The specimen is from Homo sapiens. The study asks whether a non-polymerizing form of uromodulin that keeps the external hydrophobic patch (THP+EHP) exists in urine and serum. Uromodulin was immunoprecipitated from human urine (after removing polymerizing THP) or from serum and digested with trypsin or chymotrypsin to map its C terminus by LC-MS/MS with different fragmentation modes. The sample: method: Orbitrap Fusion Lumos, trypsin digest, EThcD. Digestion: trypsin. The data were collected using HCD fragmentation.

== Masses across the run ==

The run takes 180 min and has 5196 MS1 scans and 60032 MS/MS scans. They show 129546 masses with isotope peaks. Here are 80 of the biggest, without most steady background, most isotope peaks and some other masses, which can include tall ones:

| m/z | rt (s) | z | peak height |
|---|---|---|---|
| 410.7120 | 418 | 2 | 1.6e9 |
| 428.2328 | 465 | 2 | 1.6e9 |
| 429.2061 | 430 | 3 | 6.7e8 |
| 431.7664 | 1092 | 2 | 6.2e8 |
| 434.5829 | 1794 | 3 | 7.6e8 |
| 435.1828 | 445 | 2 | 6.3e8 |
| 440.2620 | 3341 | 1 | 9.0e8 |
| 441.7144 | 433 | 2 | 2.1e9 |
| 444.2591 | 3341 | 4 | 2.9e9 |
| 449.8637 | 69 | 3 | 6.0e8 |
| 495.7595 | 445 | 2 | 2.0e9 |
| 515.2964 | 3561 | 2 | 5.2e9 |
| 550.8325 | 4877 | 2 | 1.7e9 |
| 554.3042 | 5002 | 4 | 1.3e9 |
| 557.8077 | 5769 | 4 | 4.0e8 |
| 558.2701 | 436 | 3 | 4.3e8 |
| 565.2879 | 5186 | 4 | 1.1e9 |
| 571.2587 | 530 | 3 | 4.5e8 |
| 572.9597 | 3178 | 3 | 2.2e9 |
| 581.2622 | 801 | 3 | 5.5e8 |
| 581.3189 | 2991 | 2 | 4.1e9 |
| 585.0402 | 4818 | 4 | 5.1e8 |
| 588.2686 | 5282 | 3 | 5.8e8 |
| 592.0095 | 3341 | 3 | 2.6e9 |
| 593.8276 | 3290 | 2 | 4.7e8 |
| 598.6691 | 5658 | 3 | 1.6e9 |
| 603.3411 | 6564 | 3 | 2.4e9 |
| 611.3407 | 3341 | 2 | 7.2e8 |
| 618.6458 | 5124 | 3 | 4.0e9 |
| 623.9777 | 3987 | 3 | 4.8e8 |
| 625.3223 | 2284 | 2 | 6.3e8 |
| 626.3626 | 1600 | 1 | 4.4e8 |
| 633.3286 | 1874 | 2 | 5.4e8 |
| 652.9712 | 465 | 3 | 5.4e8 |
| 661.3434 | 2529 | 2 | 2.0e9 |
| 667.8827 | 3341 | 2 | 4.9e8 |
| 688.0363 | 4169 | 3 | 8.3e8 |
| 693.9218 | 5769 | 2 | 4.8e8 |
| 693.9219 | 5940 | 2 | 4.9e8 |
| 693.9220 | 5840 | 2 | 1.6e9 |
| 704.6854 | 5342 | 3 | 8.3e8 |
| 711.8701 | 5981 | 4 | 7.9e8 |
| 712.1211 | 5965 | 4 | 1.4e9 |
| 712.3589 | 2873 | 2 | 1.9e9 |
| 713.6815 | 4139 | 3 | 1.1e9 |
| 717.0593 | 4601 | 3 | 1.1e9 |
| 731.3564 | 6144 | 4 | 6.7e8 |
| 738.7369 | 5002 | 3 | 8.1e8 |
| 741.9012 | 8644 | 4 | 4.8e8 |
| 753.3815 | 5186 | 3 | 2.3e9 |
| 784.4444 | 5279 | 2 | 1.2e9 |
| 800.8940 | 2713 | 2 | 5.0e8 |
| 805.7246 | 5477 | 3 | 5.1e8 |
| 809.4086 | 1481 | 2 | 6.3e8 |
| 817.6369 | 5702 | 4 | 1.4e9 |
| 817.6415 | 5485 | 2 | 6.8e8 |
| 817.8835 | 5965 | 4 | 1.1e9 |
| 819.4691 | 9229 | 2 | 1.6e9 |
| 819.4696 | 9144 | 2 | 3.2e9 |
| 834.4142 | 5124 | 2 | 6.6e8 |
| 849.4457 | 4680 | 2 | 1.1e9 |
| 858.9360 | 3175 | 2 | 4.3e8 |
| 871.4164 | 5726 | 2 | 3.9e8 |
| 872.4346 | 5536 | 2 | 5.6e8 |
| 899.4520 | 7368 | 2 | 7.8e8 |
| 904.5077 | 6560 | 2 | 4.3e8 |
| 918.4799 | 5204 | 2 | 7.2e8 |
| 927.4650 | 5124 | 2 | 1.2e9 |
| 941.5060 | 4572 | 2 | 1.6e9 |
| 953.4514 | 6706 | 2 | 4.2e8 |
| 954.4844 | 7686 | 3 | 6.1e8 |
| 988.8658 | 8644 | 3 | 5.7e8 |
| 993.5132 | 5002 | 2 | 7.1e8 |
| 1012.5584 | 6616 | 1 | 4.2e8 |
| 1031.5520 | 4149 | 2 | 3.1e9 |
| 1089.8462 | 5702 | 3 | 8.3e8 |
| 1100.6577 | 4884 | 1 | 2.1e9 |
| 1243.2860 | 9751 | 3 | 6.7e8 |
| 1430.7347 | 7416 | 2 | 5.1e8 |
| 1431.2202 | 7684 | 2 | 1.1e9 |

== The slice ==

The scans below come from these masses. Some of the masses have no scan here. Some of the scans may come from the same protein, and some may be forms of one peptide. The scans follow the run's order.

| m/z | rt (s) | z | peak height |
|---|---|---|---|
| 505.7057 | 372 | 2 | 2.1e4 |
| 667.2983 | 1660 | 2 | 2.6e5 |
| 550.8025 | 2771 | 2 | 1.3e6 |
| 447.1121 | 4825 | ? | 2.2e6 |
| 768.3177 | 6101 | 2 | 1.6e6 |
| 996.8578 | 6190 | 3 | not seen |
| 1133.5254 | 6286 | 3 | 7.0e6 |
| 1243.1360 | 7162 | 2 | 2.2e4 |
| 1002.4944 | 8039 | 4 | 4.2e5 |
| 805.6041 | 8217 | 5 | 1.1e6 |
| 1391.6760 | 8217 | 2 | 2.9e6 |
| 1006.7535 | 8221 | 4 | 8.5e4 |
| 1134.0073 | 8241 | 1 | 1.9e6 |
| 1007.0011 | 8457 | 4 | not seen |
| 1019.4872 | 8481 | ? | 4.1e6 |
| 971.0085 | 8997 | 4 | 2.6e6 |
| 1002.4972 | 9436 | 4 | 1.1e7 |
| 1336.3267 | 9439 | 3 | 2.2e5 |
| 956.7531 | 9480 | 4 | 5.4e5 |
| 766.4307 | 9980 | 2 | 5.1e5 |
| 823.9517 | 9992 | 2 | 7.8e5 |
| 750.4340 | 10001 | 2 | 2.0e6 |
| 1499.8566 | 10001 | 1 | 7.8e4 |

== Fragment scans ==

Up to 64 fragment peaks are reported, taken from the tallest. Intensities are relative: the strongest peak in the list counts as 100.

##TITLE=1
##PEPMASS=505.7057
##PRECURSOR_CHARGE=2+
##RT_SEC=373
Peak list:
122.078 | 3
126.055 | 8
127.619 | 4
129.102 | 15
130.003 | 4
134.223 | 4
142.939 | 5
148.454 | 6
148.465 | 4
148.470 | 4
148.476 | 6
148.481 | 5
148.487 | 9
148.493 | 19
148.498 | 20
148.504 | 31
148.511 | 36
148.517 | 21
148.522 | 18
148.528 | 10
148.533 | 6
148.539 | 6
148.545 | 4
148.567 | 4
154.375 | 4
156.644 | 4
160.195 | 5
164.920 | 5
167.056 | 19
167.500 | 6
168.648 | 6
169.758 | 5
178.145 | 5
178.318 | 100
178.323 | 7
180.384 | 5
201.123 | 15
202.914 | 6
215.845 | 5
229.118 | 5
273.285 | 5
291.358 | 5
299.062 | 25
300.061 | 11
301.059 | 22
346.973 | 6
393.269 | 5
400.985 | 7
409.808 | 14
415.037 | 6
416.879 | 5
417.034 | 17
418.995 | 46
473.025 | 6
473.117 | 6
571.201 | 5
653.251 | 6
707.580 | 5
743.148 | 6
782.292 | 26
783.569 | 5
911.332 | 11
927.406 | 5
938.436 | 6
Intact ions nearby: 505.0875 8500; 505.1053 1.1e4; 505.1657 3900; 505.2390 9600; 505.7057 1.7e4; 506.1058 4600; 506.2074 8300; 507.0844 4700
Identified fragments: y5 at 653.251, y6 at 782.292, y7 at 911.332, b2 at 229.118, a2 at 201.123
Sequence: VEETC[Carbamidomethyl]GC[Carbamidomethyl]R
Reliability: high, 90%
Source protein: von Willebrand factor (VWF, P04275)

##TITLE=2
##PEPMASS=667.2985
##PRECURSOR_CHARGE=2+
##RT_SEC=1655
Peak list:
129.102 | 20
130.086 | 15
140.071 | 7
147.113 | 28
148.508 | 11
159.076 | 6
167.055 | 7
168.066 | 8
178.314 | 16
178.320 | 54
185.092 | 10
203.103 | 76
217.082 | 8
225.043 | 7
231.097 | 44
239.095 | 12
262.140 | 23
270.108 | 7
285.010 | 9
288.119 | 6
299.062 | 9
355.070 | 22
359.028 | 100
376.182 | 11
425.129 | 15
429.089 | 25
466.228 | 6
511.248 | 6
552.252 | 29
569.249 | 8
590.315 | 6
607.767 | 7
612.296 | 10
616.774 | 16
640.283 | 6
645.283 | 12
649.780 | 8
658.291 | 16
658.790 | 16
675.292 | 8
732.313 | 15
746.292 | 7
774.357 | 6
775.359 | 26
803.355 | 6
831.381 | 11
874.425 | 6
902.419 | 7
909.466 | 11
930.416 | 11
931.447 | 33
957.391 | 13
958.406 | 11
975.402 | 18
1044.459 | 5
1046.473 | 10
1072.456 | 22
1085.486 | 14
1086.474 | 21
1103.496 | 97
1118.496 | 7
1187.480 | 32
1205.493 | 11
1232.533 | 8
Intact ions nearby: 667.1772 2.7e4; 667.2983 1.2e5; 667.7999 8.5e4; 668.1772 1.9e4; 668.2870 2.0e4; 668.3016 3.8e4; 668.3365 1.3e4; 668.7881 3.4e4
Identified fragments: -
Sequence: no confident match

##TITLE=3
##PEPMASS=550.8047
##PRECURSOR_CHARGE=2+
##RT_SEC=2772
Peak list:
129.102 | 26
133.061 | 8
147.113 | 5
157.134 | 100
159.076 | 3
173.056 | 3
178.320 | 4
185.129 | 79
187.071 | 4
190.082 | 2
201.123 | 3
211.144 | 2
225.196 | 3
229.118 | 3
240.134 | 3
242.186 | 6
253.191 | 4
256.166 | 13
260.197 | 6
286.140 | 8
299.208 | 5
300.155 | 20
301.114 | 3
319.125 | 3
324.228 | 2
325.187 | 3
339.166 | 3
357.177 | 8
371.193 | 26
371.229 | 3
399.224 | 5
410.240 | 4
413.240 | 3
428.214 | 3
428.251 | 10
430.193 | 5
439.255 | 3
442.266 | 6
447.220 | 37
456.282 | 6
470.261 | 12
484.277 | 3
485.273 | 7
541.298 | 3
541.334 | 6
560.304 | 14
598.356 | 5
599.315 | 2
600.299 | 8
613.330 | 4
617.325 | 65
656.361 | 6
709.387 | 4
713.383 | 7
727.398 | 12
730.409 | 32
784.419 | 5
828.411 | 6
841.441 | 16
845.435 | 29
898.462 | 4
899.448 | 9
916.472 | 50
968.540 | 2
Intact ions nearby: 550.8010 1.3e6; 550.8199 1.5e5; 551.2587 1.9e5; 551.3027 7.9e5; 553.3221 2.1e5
Identified fragments: -
Sequence: no peptide assigned

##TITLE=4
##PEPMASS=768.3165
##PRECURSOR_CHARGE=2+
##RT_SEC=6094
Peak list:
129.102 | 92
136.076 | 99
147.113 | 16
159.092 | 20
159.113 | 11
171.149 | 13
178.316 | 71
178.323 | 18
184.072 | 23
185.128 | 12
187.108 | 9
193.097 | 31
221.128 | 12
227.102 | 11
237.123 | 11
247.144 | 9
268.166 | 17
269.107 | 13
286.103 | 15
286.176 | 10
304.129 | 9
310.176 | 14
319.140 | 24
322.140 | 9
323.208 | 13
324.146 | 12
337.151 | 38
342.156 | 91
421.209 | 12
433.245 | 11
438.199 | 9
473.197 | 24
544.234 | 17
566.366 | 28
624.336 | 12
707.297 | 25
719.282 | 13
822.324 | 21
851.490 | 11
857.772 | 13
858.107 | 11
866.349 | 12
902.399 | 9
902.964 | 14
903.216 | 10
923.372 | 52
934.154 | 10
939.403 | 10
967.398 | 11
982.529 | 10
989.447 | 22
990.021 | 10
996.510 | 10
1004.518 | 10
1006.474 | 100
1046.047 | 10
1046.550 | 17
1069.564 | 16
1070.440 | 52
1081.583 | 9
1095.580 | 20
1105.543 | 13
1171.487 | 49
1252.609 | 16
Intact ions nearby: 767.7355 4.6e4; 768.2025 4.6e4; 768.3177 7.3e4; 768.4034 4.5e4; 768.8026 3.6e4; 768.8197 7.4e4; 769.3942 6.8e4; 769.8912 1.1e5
Identified fragments: y2 at 342.156, y3 at 473.197, y4 at 544.234, y5 at 707.297, y6 at 822.324, y7 at 923.372, y8 at 1070.440, y9 at 1171.487, y2-H2O at 324.146, b3-H2O at 184.072, int GYT-H2O at 304.129, int GYT at 322.140, imm Y at 136.076, imm W at 159.092
Sequence: GSGYTFTDYAMHW
Reliability: very high, 99%

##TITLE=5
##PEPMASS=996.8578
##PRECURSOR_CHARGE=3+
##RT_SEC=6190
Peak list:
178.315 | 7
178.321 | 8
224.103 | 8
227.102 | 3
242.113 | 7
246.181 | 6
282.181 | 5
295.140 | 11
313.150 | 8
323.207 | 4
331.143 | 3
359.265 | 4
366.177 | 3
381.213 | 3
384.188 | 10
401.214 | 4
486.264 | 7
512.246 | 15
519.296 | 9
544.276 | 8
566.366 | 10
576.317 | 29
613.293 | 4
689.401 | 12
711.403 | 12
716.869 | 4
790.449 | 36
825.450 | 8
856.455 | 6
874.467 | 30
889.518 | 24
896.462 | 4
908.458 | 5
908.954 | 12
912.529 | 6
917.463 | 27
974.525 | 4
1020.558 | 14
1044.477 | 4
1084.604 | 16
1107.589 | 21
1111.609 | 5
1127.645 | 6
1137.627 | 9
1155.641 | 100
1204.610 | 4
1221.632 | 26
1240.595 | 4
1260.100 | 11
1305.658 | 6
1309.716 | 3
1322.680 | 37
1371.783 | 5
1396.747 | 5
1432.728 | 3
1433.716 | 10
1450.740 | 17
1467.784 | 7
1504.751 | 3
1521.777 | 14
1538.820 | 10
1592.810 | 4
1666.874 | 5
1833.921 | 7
Identified fragments: y2 at 246.181, y3 at 359.265, y4 at 519.296, y5 at 576.317, y6 at 689.401, y7 at 790.449, y8 at 889.518, y9 at 1020.558, y10 at 1107.589, y11 at 1221.632, y12 at 1322.680, y13 at 1450.740, y14 at 1521.777, y15 at 1592.810, y18 at 1833.921, y18++ at 917.463, b7 at 711.403, b8 at 874.467, b9++ at 486.264, b10 at 1084.604, b11 at 1155.641, b13 at 1309.716, b14 at 1396.747, b15 at 1467.784, b16 at 1538.820, b17 at 1666.874, y11-NH3 at 1204.610, y12-NH3 at 1305.658, y13-H2O at 1432.728, y13-NH3 at 1433.716, y13-H2O++ at 716.869, y14-NH3 at 1504.751, y18-H2O++ at 908.458, y18-NH3++ at 908.954, b8-H2O at 856.455, b11-H2O at 1137.627, a11 at 1127.645, int PGS-H2O at 224.103, int PGS at 242.113, int PLA at 282.181, int APGS at 313.150, int LGC[Carbamidomethyl] at 331.143, int PPSV at 381.213, int PGSAA at 384.188, int PGSAAQ at 512.246, int PPSVY at 544.276
Sequence: KTTPPSVYPLAPGSAAQTNSMVTLGC[Carbamidomethyl]LVK
Reliability: very high, 99%

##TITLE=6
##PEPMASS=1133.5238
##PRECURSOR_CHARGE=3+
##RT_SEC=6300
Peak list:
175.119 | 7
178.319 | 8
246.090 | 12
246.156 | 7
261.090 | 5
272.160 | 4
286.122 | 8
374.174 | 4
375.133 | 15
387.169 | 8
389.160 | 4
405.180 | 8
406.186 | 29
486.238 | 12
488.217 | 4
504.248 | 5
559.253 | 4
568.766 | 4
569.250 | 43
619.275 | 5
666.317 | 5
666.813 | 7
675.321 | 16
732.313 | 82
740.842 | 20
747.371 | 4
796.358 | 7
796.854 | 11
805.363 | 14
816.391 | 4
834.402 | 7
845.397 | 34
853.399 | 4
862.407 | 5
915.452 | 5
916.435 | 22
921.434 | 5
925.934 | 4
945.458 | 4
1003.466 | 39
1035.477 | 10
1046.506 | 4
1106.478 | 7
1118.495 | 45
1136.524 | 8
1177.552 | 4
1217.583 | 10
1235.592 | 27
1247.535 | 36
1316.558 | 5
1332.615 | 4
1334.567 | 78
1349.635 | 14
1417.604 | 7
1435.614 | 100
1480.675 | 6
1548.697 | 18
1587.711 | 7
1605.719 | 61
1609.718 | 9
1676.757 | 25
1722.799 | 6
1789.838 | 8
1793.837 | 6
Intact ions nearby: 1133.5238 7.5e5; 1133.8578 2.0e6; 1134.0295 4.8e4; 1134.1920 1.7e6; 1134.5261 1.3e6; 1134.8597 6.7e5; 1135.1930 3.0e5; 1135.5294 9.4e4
Identified fragments: -
Sequence: unidentified

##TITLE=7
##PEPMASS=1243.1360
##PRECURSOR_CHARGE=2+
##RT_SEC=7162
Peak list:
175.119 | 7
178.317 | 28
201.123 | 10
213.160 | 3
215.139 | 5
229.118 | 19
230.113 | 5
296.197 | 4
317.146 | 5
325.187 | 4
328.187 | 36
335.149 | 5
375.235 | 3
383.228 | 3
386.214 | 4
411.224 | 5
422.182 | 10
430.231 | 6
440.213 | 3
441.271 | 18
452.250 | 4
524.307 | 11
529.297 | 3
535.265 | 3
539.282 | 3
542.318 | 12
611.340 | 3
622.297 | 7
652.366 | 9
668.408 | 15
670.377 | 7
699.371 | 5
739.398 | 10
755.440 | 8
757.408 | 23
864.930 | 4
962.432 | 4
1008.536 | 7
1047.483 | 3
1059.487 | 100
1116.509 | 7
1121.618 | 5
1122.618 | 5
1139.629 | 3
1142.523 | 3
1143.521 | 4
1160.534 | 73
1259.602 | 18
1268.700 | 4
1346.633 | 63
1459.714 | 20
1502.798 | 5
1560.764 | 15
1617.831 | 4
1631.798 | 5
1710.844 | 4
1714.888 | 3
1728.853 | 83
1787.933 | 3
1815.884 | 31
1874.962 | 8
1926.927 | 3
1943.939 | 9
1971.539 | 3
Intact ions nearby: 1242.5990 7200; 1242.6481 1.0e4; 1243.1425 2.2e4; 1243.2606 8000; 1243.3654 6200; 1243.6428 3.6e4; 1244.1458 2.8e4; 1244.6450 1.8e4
Identified fragments: y1 at 175.119, y3 at 375.235, y6 at 668.408, y7 at 755.440, y12 at 1268.700, y14 at 1502.798, y15 at 1617.831, y17 at 1787.933, y18 at 1874.962, y13-H2O++ at 699.371
Sequence: GPQTGGISGLDSFGN[Deamidated]LEVSPPVTVR
Reliability: moderate, 65%
Source protein: Protein-arginine deiminase type-4 (PADI4, Q9UM07), if the peptide is right

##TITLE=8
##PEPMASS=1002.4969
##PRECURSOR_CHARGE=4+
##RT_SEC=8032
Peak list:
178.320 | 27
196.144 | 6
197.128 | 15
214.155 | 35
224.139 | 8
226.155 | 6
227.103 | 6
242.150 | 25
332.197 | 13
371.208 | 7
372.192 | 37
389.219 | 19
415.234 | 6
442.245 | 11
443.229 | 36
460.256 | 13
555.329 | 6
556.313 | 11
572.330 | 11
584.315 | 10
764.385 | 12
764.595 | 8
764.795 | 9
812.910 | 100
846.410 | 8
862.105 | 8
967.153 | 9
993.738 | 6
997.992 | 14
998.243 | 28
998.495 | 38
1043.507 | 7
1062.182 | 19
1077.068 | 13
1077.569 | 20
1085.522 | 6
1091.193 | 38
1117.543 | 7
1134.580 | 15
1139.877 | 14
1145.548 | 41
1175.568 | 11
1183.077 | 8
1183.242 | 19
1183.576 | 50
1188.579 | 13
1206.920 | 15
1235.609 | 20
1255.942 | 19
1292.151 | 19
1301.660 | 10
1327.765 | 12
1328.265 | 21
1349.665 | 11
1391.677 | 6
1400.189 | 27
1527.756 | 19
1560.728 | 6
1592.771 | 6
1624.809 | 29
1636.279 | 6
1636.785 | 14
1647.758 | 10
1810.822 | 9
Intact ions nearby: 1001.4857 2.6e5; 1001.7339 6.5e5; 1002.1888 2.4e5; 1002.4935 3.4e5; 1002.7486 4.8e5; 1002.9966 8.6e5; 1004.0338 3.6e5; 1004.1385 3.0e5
Identified fragments: y4 at 572.330, y9 at 1117.543, y10 at 1188.579, y11 at 1301.660, y13 at 1527.756, y13++ at 764.385, y14++ at 812.910, y18++ at 1077.068, y19++ at 1134.580, y21++ at 1235.609, y22++ at 1292.151, y23++ at 1349.665, y24++ at 1400.189, y28++ at 1592.771, y28+++ at 1062.182, y29++ at 1636.279, y29+++ at 1091.193, y30+++ at 1145.548, y31+++ at 1183.242, y32+++ at 1206.920, y33+++ at 1255.942, b2 at 242.150, b3 at 389.219, b4 at 460.256, y24-NH3++ at 1391.677, b2-H2O at 224.139, b3-H2O at 371.208, b3-NH3 at 372.192, b4-H2O at 442.245, b4-NH3 at 443.229, b5-H2O at 555.329, b5-NH3 at 556.313, b21-H2O++ at 1183.077, b21-NH3++ at 1183.576, a2 at 214.155, p-H2O++++ at 997.992, p-NH3++++ at 998.243, int PK at 226.155, int PE at 227.103, int LFA at 332.197, p-NH3++++ iso1 at 998.495, y18++ iso1 at 1077.569, y29++ iso1 at 1636.785
Sequence: QLFALYSGNDVTDISDDRFPKPPEIAN[Ammonia-loss]GYVEHLFR
Reliability: moderate, 70%
Source protein: Haptoglobin-related protein (HPR, P00739), if the peptide is right

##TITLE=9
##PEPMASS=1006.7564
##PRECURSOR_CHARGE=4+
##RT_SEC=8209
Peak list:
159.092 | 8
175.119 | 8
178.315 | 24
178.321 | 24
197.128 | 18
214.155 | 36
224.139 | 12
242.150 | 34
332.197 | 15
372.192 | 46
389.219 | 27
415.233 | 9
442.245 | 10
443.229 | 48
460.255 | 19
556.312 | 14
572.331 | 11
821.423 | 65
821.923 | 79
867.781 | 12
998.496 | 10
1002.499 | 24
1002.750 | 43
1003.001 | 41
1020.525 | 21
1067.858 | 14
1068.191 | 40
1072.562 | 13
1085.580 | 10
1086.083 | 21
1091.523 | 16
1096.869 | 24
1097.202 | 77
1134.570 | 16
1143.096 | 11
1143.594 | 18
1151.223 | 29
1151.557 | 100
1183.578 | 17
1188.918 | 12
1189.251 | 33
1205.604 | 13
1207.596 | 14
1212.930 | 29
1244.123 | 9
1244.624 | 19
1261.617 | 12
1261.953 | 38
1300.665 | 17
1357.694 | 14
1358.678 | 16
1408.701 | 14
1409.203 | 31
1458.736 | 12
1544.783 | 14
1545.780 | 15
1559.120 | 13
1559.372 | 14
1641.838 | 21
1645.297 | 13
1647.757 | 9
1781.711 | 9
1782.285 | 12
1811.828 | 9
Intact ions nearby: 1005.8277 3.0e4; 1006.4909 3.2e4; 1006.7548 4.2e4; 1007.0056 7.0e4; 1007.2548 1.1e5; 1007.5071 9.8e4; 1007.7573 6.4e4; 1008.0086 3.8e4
Identified fragments: y1 at 175.119, y4 at 572.331, y8 at 1020.525, y9 at 1134.570, y10 at 1205.604, y13 at 1544.783, y14 at 1641.838, y14++ at 821.423, y18++ at 1085.580, y19++ at 1143.096, y21++ at 1244.123, y22++ at 1300.665, y24++ at 1408.701, y28+++ at 1067.858, y29+++ at 1096.869, y30+++ at 1151.223, y31+++ at 1188.918, y33+++ at 1261.617, b2 at 242.150, b3 at 389.219, b4 at 460.255, b31+++ at 1151.557, b2-H2O at 224.139, b3-NH3 at 372.192, b4-H2O at 442.245, b4-NH3 at 443.229, b5-NH3 at 556.312, b10-H2O at 1091.523, b21-NH3++ at 1183.578, a2 at 214.155, p-NH3++++ at 1002.499, int LFA at 332.197, y14++ iso1 at 821.923, p-NH3++++ iso1 at 1002.750, p-NH3++++ iso2 at 1003.001, y28+++ iso1 at 1068.191, y18++ iso1 at 1086.083, y29+++ iso1 at 1097.202, y19++ iso1 at 1143.594, y31+++ iso1 at 1189.251, y21++ iso1 at 1244.624, y33+++ iso1 at 1261.953, y24++ iso1 at 1409.203, y13 iso1 at 1545.780
Sequence: QLFALYSGNDVTDISDDRFPKPPEIANGYVEHLFR
Reliability: very high, 99%
Source protein: Haptoglobin-related protein (HPR, P00739)

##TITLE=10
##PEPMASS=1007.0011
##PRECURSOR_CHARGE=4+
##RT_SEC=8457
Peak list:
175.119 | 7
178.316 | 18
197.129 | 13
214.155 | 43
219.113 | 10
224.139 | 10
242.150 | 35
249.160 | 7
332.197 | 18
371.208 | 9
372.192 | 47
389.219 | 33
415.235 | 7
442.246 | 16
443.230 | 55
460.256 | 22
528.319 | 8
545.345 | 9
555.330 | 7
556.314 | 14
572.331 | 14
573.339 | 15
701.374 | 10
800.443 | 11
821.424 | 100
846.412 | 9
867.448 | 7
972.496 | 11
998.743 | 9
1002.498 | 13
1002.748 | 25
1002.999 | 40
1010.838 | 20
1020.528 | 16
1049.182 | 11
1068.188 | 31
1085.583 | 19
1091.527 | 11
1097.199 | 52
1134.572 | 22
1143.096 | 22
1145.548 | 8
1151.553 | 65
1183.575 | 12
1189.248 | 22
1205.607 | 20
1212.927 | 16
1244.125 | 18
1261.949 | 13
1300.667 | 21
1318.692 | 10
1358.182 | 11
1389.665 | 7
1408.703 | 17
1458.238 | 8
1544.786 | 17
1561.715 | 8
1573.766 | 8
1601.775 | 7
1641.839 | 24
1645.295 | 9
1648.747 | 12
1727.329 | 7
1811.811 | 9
Against scan 9, this peptide measures about 0.98 Da heavier. The peaks in common include scan 9's y13, y14, y14++, y18++, y19++, y21++, y22++ and y24++. Moved by the same mass, divided by the ion's charge: that scan's y28+++ to 1068.188, y29+++ to 1097.199, y30+++ to 1151.553, y31+++ to 1189.248, y33+++ to 1261.949.
Identified fragments: y1 at 175.119, y4 at 572.331, y5 at 701.374, y6 at 800.443, y8 at 1020.528, y9 at 1134.572, y10 at 1205.607, y11 at 1318.692, y13 at 1544.786, y14 at 1641.839, y14++ at 821.424, y18++ at 1085.583, y19++ at 1143.096, y21++ at 1244.125, y22++ at 1300.667, y22+++ at 867.448, y23++ at 1358.182, y24++ at 1408.703, y25++ at 1458.238, y25+++ at 972.496, y26+++ at 1010.838, y27+++ at 1049.182, y28++ at 1601.775, y28+++ at 1068.188, y29++ at 1645.295, y29+++ at 1097.199, y30+++ at 1151.553, y31+++ at 1189.248, y32+++ at 1212.927, y33+++ at 1261.949, b2 at 242.150, b3 at 389.219, b4 at 460.256, b5 at 573.339, b27+++ at 1002.498, b31++ at 1727.329, b2-H2O at 224.139, b3-H2O at 371.208, b3-NH3 at 372.192, b4-H2O at 442.246, b4-NH3 at 443.230, b5-H2O at 555.330, b5-NH3 at 556.314, b21-H2O++ at 1183.575, a2 at 214.155, a5 at 545.345, p-NH3++++ at 1002.748, int FA at 219.113, int LFA at 332.197, p-NH3++++ iso1 at 1002.999
Sequence: QLFALYSGN[Deamidated]DVTDISDDRFPKPPEIANGYVEHLFR
Reliability: high, 90%
Source protein: Haptoglobin-related protein (HPR, P00739)

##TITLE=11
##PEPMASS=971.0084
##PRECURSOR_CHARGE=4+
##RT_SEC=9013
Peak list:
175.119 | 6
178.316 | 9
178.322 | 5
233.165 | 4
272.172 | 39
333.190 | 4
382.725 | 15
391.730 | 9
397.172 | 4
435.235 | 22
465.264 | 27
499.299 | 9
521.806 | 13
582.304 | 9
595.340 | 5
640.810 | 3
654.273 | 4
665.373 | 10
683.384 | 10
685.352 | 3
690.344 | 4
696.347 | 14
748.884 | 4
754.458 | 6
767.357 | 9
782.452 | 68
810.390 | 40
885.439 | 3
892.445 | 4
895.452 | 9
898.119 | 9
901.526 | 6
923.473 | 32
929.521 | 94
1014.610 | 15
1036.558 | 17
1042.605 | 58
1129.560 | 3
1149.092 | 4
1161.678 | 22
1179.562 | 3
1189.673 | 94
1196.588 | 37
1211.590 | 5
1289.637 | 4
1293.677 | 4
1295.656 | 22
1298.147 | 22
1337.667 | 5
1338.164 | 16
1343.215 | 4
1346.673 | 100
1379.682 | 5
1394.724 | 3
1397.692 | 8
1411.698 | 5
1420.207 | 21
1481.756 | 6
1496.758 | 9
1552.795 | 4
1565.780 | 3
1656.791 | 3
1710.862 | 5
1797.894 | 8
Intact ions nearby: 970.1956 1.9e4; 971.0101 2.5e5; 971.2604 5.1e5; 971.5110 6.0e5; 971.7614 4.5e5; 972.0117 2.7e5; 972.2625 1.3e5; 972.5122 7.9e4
Identified fragments: y1 at 175.119, y2 at 272.172, y3 at 435.235, y4 at 582.304, y5 at 696.347, y6 at 810.390, y7 at 923.473, y8 at 1036.558, y9 at 1196.588, y10 at 1295.656, y11 at 1394.724, y12 at 1481.756, y13 at 1552.795, y15 at 1710.862, y16 at 1797.894, y23++ at 1298.147, y24++ at 1346.673, y24+++ at 898.119, y25++ at 1420.207, b5 at 499.299, b7 at 683.384, b8 at 782.452, b8++ at 391.730, b9 at 929.521, b9++ at 465.264, b10 at 1042.605, b10++ at 521.806, b11 at 1189.673, b11++ at 595.340, b25++ at 1293.677, b26++ at 1343.215, y9-NH3 at 1179.562, y23-NH3++ at 1289.637, y24-H2O++ at 1337.667, y24-NH3++ at 1338.164, y25-NH3++ at 1411.698, b7-H2O at 665.373, b7-H2O++ at 333.190, b8-H2O++ at 382.725, a8 at 754.458, a9 at 901.526, a10 at 1014.610, a11 at 1161.678, int PPSD at 397.172, int PPSDEQ at 654.273
Sequence: RTVAAPSVFIFPPSDEQLKSGTASVVC[Carbamidomethyl]LLNNFYPR
Reliability: very high, 99%
Source protein: Immunoglobulin kappa constant (IGKC, P01834)

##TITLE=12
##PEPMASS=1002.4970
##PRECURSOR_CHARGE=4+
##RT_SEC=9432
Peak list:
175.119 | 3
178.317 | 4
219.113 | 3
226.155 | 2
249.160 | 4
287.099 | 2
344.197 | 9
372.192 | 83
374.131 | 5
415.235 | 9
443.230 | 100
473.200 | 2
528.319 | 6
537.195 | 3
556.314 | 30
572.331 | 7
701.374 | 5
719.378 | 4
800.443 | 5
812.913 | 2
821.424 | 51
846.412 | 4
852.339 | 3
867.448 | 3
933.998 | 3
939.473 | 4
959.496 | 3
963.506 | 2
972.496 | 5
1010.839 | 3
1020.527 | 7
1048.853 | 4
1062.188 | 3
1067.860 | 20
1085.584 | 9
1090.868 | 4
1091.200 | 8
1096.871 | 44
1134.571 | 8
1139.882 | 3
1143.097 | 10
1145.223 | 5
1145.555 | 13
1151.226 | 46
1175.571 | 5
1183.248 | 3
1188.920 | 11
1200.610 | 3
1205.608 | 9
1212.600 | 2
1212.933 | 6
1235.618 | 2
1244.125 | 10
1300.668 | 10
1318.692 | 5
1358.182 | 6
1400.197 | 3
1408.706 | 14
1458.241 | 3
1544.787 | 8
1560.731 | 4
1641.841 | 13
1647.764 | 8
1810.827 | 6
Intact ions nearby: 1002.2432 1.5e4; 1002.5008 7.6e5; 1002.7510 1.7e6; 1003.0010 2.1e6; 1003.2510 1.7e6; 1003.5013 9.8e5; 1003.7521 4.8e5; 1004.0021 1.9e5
Against scan 9, the neutral mass is about 17.04 Da lighter. Recurring here: scan 9's y19++, y21++, y22++, y24++, y28+++, y29+++, y30+++ and y31+++.
Identified fragments: y1 at 175.119, y4 at 572.331, y5 at 701.374, y6 at 800.443, y7 at 963.506, y8 at 1020.527, y9 at 1134.571, y10 at 1205.608, y11 at 1318.692, y13 at 1544.787, y14 at 1641.841, y14++ at 821.424, y16++ at 933.998, y18++ at 1085.584, y19++ at 1143.097, y20++ at 1200.610, y21++ at 1244.125, y22++ at 1300.668, y22+++ at 867.448, y23++ at 1358.182, y24++ at 1408.706, y24+++ at 939.473, y25++ at 1458.241, y25+++ at 972.496, y26+++ at 1010.839, y27+++ at 1048.853, y28+++ at 1067.860, y29+++ at 1096.871, y30+++ at 1151.226, y31+++ at 1188.920, y32+++ at 1212.600, b3 at 372.192, b4 at 443.230, b5 at 556.314, b6 at 719.378, y14-NH3++ at 812.913, y21-NH3++ at 1235.618, y24-NH3++ at 1400.197, b8-NH3 at 846.412, a3 at 344.197, a4 at 415.235, a5 at 528.319, int FA at 219.113, int PK at 226.155, int GND at 287.099, int SGND at 374.131, y32+++ iso1 at 1212.933
Sequence: [Gln->pyro-Glu]-QLFALYSGNDVTDISDDRFPKPPEIANGYVEHLFR
Reliability: very high, 99%
Source protein: Haptoglobin-related protein (HPR, P00739)

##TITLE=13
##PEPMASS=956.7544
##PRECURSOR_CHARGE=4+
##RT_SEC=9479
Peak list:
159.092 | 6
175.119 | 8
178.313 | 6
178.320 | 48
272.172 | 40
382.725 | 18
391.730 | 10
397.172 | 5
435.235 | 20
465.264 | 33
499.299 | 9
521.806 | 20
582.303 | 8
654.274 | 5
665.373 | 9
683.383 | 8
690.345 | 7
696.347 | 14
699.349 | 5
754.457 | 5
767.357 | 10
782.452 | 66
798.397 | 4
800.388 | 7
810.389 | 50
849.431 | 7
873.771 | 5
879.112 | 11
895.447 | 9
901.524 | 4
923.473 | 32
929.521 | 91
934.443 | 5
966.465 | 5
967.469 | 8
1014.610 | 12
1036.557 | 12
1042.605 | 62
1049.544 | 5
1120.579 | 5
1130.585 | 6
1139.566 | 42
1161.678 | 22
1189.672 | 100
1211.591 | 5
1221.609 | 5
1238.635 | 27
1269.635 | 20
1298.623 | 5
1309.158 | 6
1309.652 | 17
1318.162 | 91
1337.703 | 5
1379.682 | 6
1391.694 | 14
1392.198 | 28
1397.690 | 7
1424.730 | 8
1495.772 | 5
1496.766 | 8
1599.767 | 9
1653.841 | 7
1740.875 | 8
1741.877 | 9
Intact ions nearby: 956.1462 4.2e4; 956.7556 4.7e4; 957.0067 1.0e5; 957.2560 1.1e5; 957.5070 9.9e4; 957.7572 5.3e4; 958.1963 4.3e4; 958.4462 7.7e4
Against scan 11, the neutral mass is about 57.02 Da lighter. The peaks in common include that scan's y1, y2, y3, y4, y5, y6, y7 and y8. Moved by the same mass: scan 11's y9 to 1139.566, y10 to 1238.635, y11 to 1337.703, y12 to 1424.730, y13 to 1495.772.
Identified fragments: y1 at 175.119, y2 at 272.172, y3 at 435.235, y4 at 582.303, y5 at 696.347, y6 at 810.389, y7 at 923.473, y8 at 1036.557, y9 at 1139.566, y10 at 1238.635, y11 at 1337.703, y12 at 1424.730, y13 at 1495.772, y15 at 1653.841, y16 at 1740.875, y23++ at 1269.635, y24++ at 1318.162, y24+++ at 879.112, y25++ at 1391.694, b5 at 499.299, b7 at 683.383, b8 at 782.452, b8++ at 391.730, b9 at 929.521, b9++ at 465.264, b10 at 1042.605, b10++ at 521.806, b11 at 1189.672, b32+++ at 1130.585, y10-NH3 at 1221.609, y24-H2O++ at 1309.158, y24-NH3++ at 1309.652, b7-H2O at 665.373, b8-H2O++ at 382.725, b16-NH3++ at 849.431, a8 at 754.457, a9 at 901.524, a10 at 1014.610, a11 at 1161.678, int PPSD at 397.172, int PPSDEQ at 654.274, y25++ iso1 at 1392.198, y13 iso1 at 1496.766, y16 iso1 at 1741.877
Sequence: RTVAAPSVFIFPPSDEQLKSGTASVVCLLNNFYPR
Reliability: very high, 99%
Source protein: Immunoglobulin kappa constant (IGKC, P01834)

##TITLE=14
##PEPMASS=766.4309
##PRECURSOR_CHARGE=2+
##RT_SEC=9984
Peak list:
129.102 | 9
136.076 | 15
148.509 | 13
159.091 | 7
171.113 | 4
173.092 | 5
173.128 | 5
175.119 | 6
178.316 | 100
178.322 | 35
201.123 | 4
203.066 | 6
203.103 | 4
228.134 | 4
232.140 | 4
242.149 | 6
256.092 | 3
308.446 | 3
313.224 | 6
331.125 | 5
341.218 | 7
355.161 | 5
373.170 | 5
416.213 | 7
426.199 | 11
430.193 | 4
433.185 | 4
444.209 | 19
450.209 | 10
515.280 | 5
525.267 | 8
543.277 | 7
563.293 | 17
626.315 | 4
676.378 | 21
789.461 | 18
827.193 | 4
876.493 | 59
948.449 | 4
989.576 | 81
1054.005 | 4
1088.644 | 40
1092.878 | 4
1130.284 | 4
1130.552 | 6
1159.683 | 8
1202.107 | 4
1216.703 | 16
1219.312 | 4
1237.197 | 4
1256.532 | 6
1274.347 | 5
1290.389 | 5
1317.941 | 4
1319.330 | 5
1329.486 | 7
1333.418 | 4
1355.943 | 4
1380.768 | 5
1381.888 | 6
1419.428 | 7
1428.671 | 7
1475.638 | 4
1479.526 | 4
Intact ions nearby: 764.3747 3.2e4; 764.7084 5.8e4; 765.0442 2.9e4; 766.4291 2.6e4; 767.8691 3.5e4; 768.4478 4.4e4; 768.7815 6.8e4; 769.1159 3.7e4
Identified fragments: y1 at 175.119, y2 at 232.140, y3 at 450.209, y4 at 563.293, y5 at 676.378, y6 at 789.461, y7 at 876.493, y8 at 989.576, y9 at 1088.644, y10 at 1159.683, y11 at 1216.703, b2 at 203.066, b4 at 373.170, b5 at 444.209, b6 at 543.277, y3-NH3 at 433.185, b4-H2O at 355.161, b5-H2O at 426.199, b6-H2O at 525.267, a5 at 416.213, a6 at 515.280, int LG at 171.113, int IS-CO at 173.128, int IS at 201.123, int GAV at 228.134, int LGA at 242.149, int LGAV at 341.218, imm W at 159.091
Sequence: SDLGAVISLLLW[Dioxidation]GR
Reliability: high, 90%
Source protein: Haptoglobin-related protein (HPR, P00739)

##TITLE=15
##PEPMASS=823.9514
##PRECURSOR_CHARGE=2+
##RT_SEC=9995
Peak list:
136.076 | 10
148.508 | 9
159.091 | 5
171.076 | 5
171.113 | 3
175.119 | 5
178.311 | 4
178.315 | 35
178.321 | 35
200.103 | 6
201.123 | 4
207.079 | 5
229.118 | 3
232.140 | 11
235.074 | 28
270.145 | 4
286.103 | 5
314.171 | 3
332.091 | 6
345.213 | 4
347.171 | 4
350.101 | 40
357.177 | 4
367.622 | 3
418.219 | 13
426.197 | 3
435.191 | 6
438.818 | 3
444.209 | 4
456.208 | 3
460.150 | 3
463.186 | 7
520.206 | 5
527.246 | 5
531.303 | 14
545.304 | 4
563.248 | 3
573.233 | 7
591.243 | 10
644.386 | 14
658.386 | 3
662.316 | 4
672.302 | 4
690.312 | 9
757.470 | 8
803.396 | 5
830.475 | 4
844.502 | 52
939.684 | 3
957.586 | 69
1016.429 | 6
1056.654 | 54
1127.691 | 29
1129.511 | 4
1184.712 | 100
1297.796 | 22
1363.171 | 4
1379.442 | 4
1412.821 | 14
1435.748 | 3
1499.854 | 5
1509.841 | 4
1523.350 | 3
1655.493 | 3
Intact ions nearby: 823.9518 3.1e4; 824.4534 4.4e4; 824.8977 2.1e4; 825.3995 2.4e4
Identified fragments: y1 at 175.119, y2 at 232.140, y3 at 418.219, y4 at 531.303, y5 at 644.386, y6 at 757.470, y7 at 844.502, y8 at 957.586, y9 at 1056.654, y10 at 1127.691, y11 at 1184.712, y12 at 1297.796, y13 at 1412.821, y14 at 1499.854, b2 at 235.074, b3 at 350.101, b4 at 463.186, b5 at 520.206, b6 at 591.243, b7 at 690.312, b8 at 803.396, b2-CH4SO at 171.076, b3-CH4SO at 286.103, b3-H2O at 332.091, b5-CH4SO at 456.208, b6-CH4SO at 527.246, b6-H2O at 573.233, b7-H2O at 672.302, a2 at 207.079, a4 at 435.191, a6 at 563.248, a7 at 662.316, int LG at 171.113, int IS at 201.123, int DL at 229.118, int DLGA at 357.177, imm W at 159.091
Sequence: M[Oxidation]SDLGAVISLLLWGR
Reliability: very high, 99%
Source protein: Haptoglobin-related protein (HPR, P00739)

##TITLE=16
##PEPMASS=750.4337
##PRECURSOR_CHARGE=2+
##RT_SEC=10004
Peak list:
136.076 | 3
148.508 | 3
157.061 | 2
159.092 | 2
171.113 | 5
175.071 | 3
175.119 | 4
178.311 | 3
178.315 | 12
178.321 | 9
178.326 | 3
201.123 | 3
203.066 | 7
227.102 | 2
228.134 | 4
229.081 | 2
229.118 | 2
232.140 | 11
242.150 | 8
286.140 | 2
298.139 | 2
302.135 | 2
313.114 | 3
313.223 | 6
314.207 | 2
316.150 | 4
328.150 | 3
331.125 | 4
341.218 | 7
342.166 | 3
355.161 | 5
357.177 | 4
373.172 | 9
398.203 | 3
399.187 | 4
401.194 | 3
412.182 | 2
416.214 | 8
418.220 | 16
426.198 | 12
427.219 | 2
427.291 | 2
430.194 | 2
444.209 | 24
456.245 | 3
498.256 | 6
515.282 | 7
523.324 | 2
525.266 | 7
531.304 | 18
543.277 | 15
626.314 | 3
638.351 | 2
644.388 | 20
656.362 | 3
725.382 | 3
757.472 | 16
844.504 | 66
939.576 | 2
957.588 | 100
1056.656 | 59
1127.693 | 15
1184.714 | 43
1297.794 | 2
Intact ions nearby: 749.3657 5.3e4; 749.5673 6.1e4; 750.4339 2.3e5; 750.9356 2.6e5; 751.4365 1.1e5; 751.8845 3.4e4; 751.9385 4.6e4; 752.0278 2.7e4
Compared with scan 14, this peptide measures about 31.99 Da lighter. Recurring here: that scan's b2, b4, b5, b6, y1 and y2. Shifted by that mass: scan 14's y3 to 418.220, y4 to 531.304, y5 to 644.388, y6 to 757.472, y7 to 844.504.
Identified fragments: y1 at 175.119, y2 at 232.140, y3 at 418.220, y4 at 531.304, y5 at 644.388, y6 at 757.472, y7 at 844.504, y8 at 957.588, y9 at 1056.656, y10 at 1127.693, y11 at 1184.714, y12 at 1297.794, b2 at 203.066, b3 at 316.150, b4 at 373.172, b5 at 444.209, b6 at 543.277, b7 at 656.362, y3-NH3 at 401.194, y8-H2O at 939.576, b3-H2O at 298.139, b4-H2O at 355.161, b5-H2O at 426.198, b6-H2O at 525.266, b7-H2O at 638.351, b8-H2O at 725.382, a2 at 175.071, a5 at 416.214, a6 at 515.282, int LG at 171.113, int IS at 201.123, int GAV at 228.134, int DL at 229.118, int LGA at 242.150, int DLG at 286.140, int ISL at 314.207, int LGAV at 341.218, int DLGA at 357.177, int ISLL at 427.291, imm W at 159.092
Sequence: SDLGAVISLLLWGR
Reliability: very high, 99%
Source protein: Haptoglobin-related protein (HPR, P00739)

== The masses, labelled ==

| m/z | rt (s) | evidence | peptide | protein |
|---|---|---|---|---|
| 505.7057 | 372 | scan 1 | VEETC[Carbamidomethyl]GC[Carbamidomethyl]R | VWF |
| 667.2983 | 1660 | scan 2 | unknown | - |
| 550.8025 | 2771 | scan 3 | unknown | - |
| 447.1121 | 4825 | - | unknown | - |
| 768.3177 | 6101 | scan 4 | GSGYTFTDYAMHW | - |
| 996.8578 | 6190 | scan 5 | KTTPPSVYPLAPGSAAQTNSMVTLGC[Carbamidomethyl]LVK | - |
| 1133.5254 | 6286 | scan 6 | unknown | - |
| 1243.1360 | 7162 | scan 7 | GPQTGGISGLDSFGN[Deamidated]LEVSPPVTVR (uncertain) | PADI4, if the peptide is right |
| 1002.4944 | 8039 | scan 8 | QLFALYSGNDVTDISDDRFPKPPEIAN[Ammonia-loss]GYVEHLFR (uncertain) | HPR, if the peptide is right |
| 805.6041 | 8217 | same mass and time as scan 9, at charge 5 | QLFALYSGNDVTDISDDRFPKPPEIANGYVEHLFR | HPR |
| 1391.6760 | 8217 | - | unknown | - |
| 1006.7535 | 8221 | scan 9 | QLFALYSGNDVTDISDDRFPKPPEIANGYVEHLFR | HPR |
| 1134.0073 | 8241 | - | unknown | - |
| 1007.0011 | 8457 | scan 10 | QLFALYSGN[Deamidated]DVTDISDDRFPKPPEIANGYVEHLFR | HPR |
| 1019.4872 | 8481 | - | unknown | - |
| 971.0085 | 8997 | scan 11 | RTVAAPSVFIFPPSDEQLKSGTASVVC[Carbamidomethyl]LLNNFYPR | IGKC |
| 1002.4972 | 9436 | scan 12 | [Gln->pyro-Glu]-QLFALYSGNDVTDISDDRFPKPPEIANGYVEHLFR | HPR |
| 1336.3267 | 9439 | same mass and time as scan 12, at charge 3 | [Gln->pyro-Glu]-QLFALYSGNDVTDISDDRFPKPPEIANGYVEHLFR | HPR |
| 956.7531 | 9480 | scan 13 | RTVAAPSVFIFPPSDEQLKSGTASVVCLLNNFYPR | IGKC |
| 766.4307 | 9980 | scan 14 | SDLGAVISLLLW[Dioxidation]GR | HPR |
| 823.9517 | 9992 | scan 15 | M[Oxidation]SDLGAVISLLLWGR | HPR |
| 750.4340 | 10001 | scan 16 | SDLGAVISLLLWGR | HPR |
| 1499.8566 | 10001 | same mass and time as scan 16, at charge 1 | SDLGAVISLLLWGR | HPR |

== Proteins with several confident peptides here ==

- Scans 9, 10, 12, 14, 15 and 16: 3 peptides of Haptoglobin-related protein (HPR, P00739). These scans cover residues 1-50 of its 348 residues. Scan 8 may belong here too.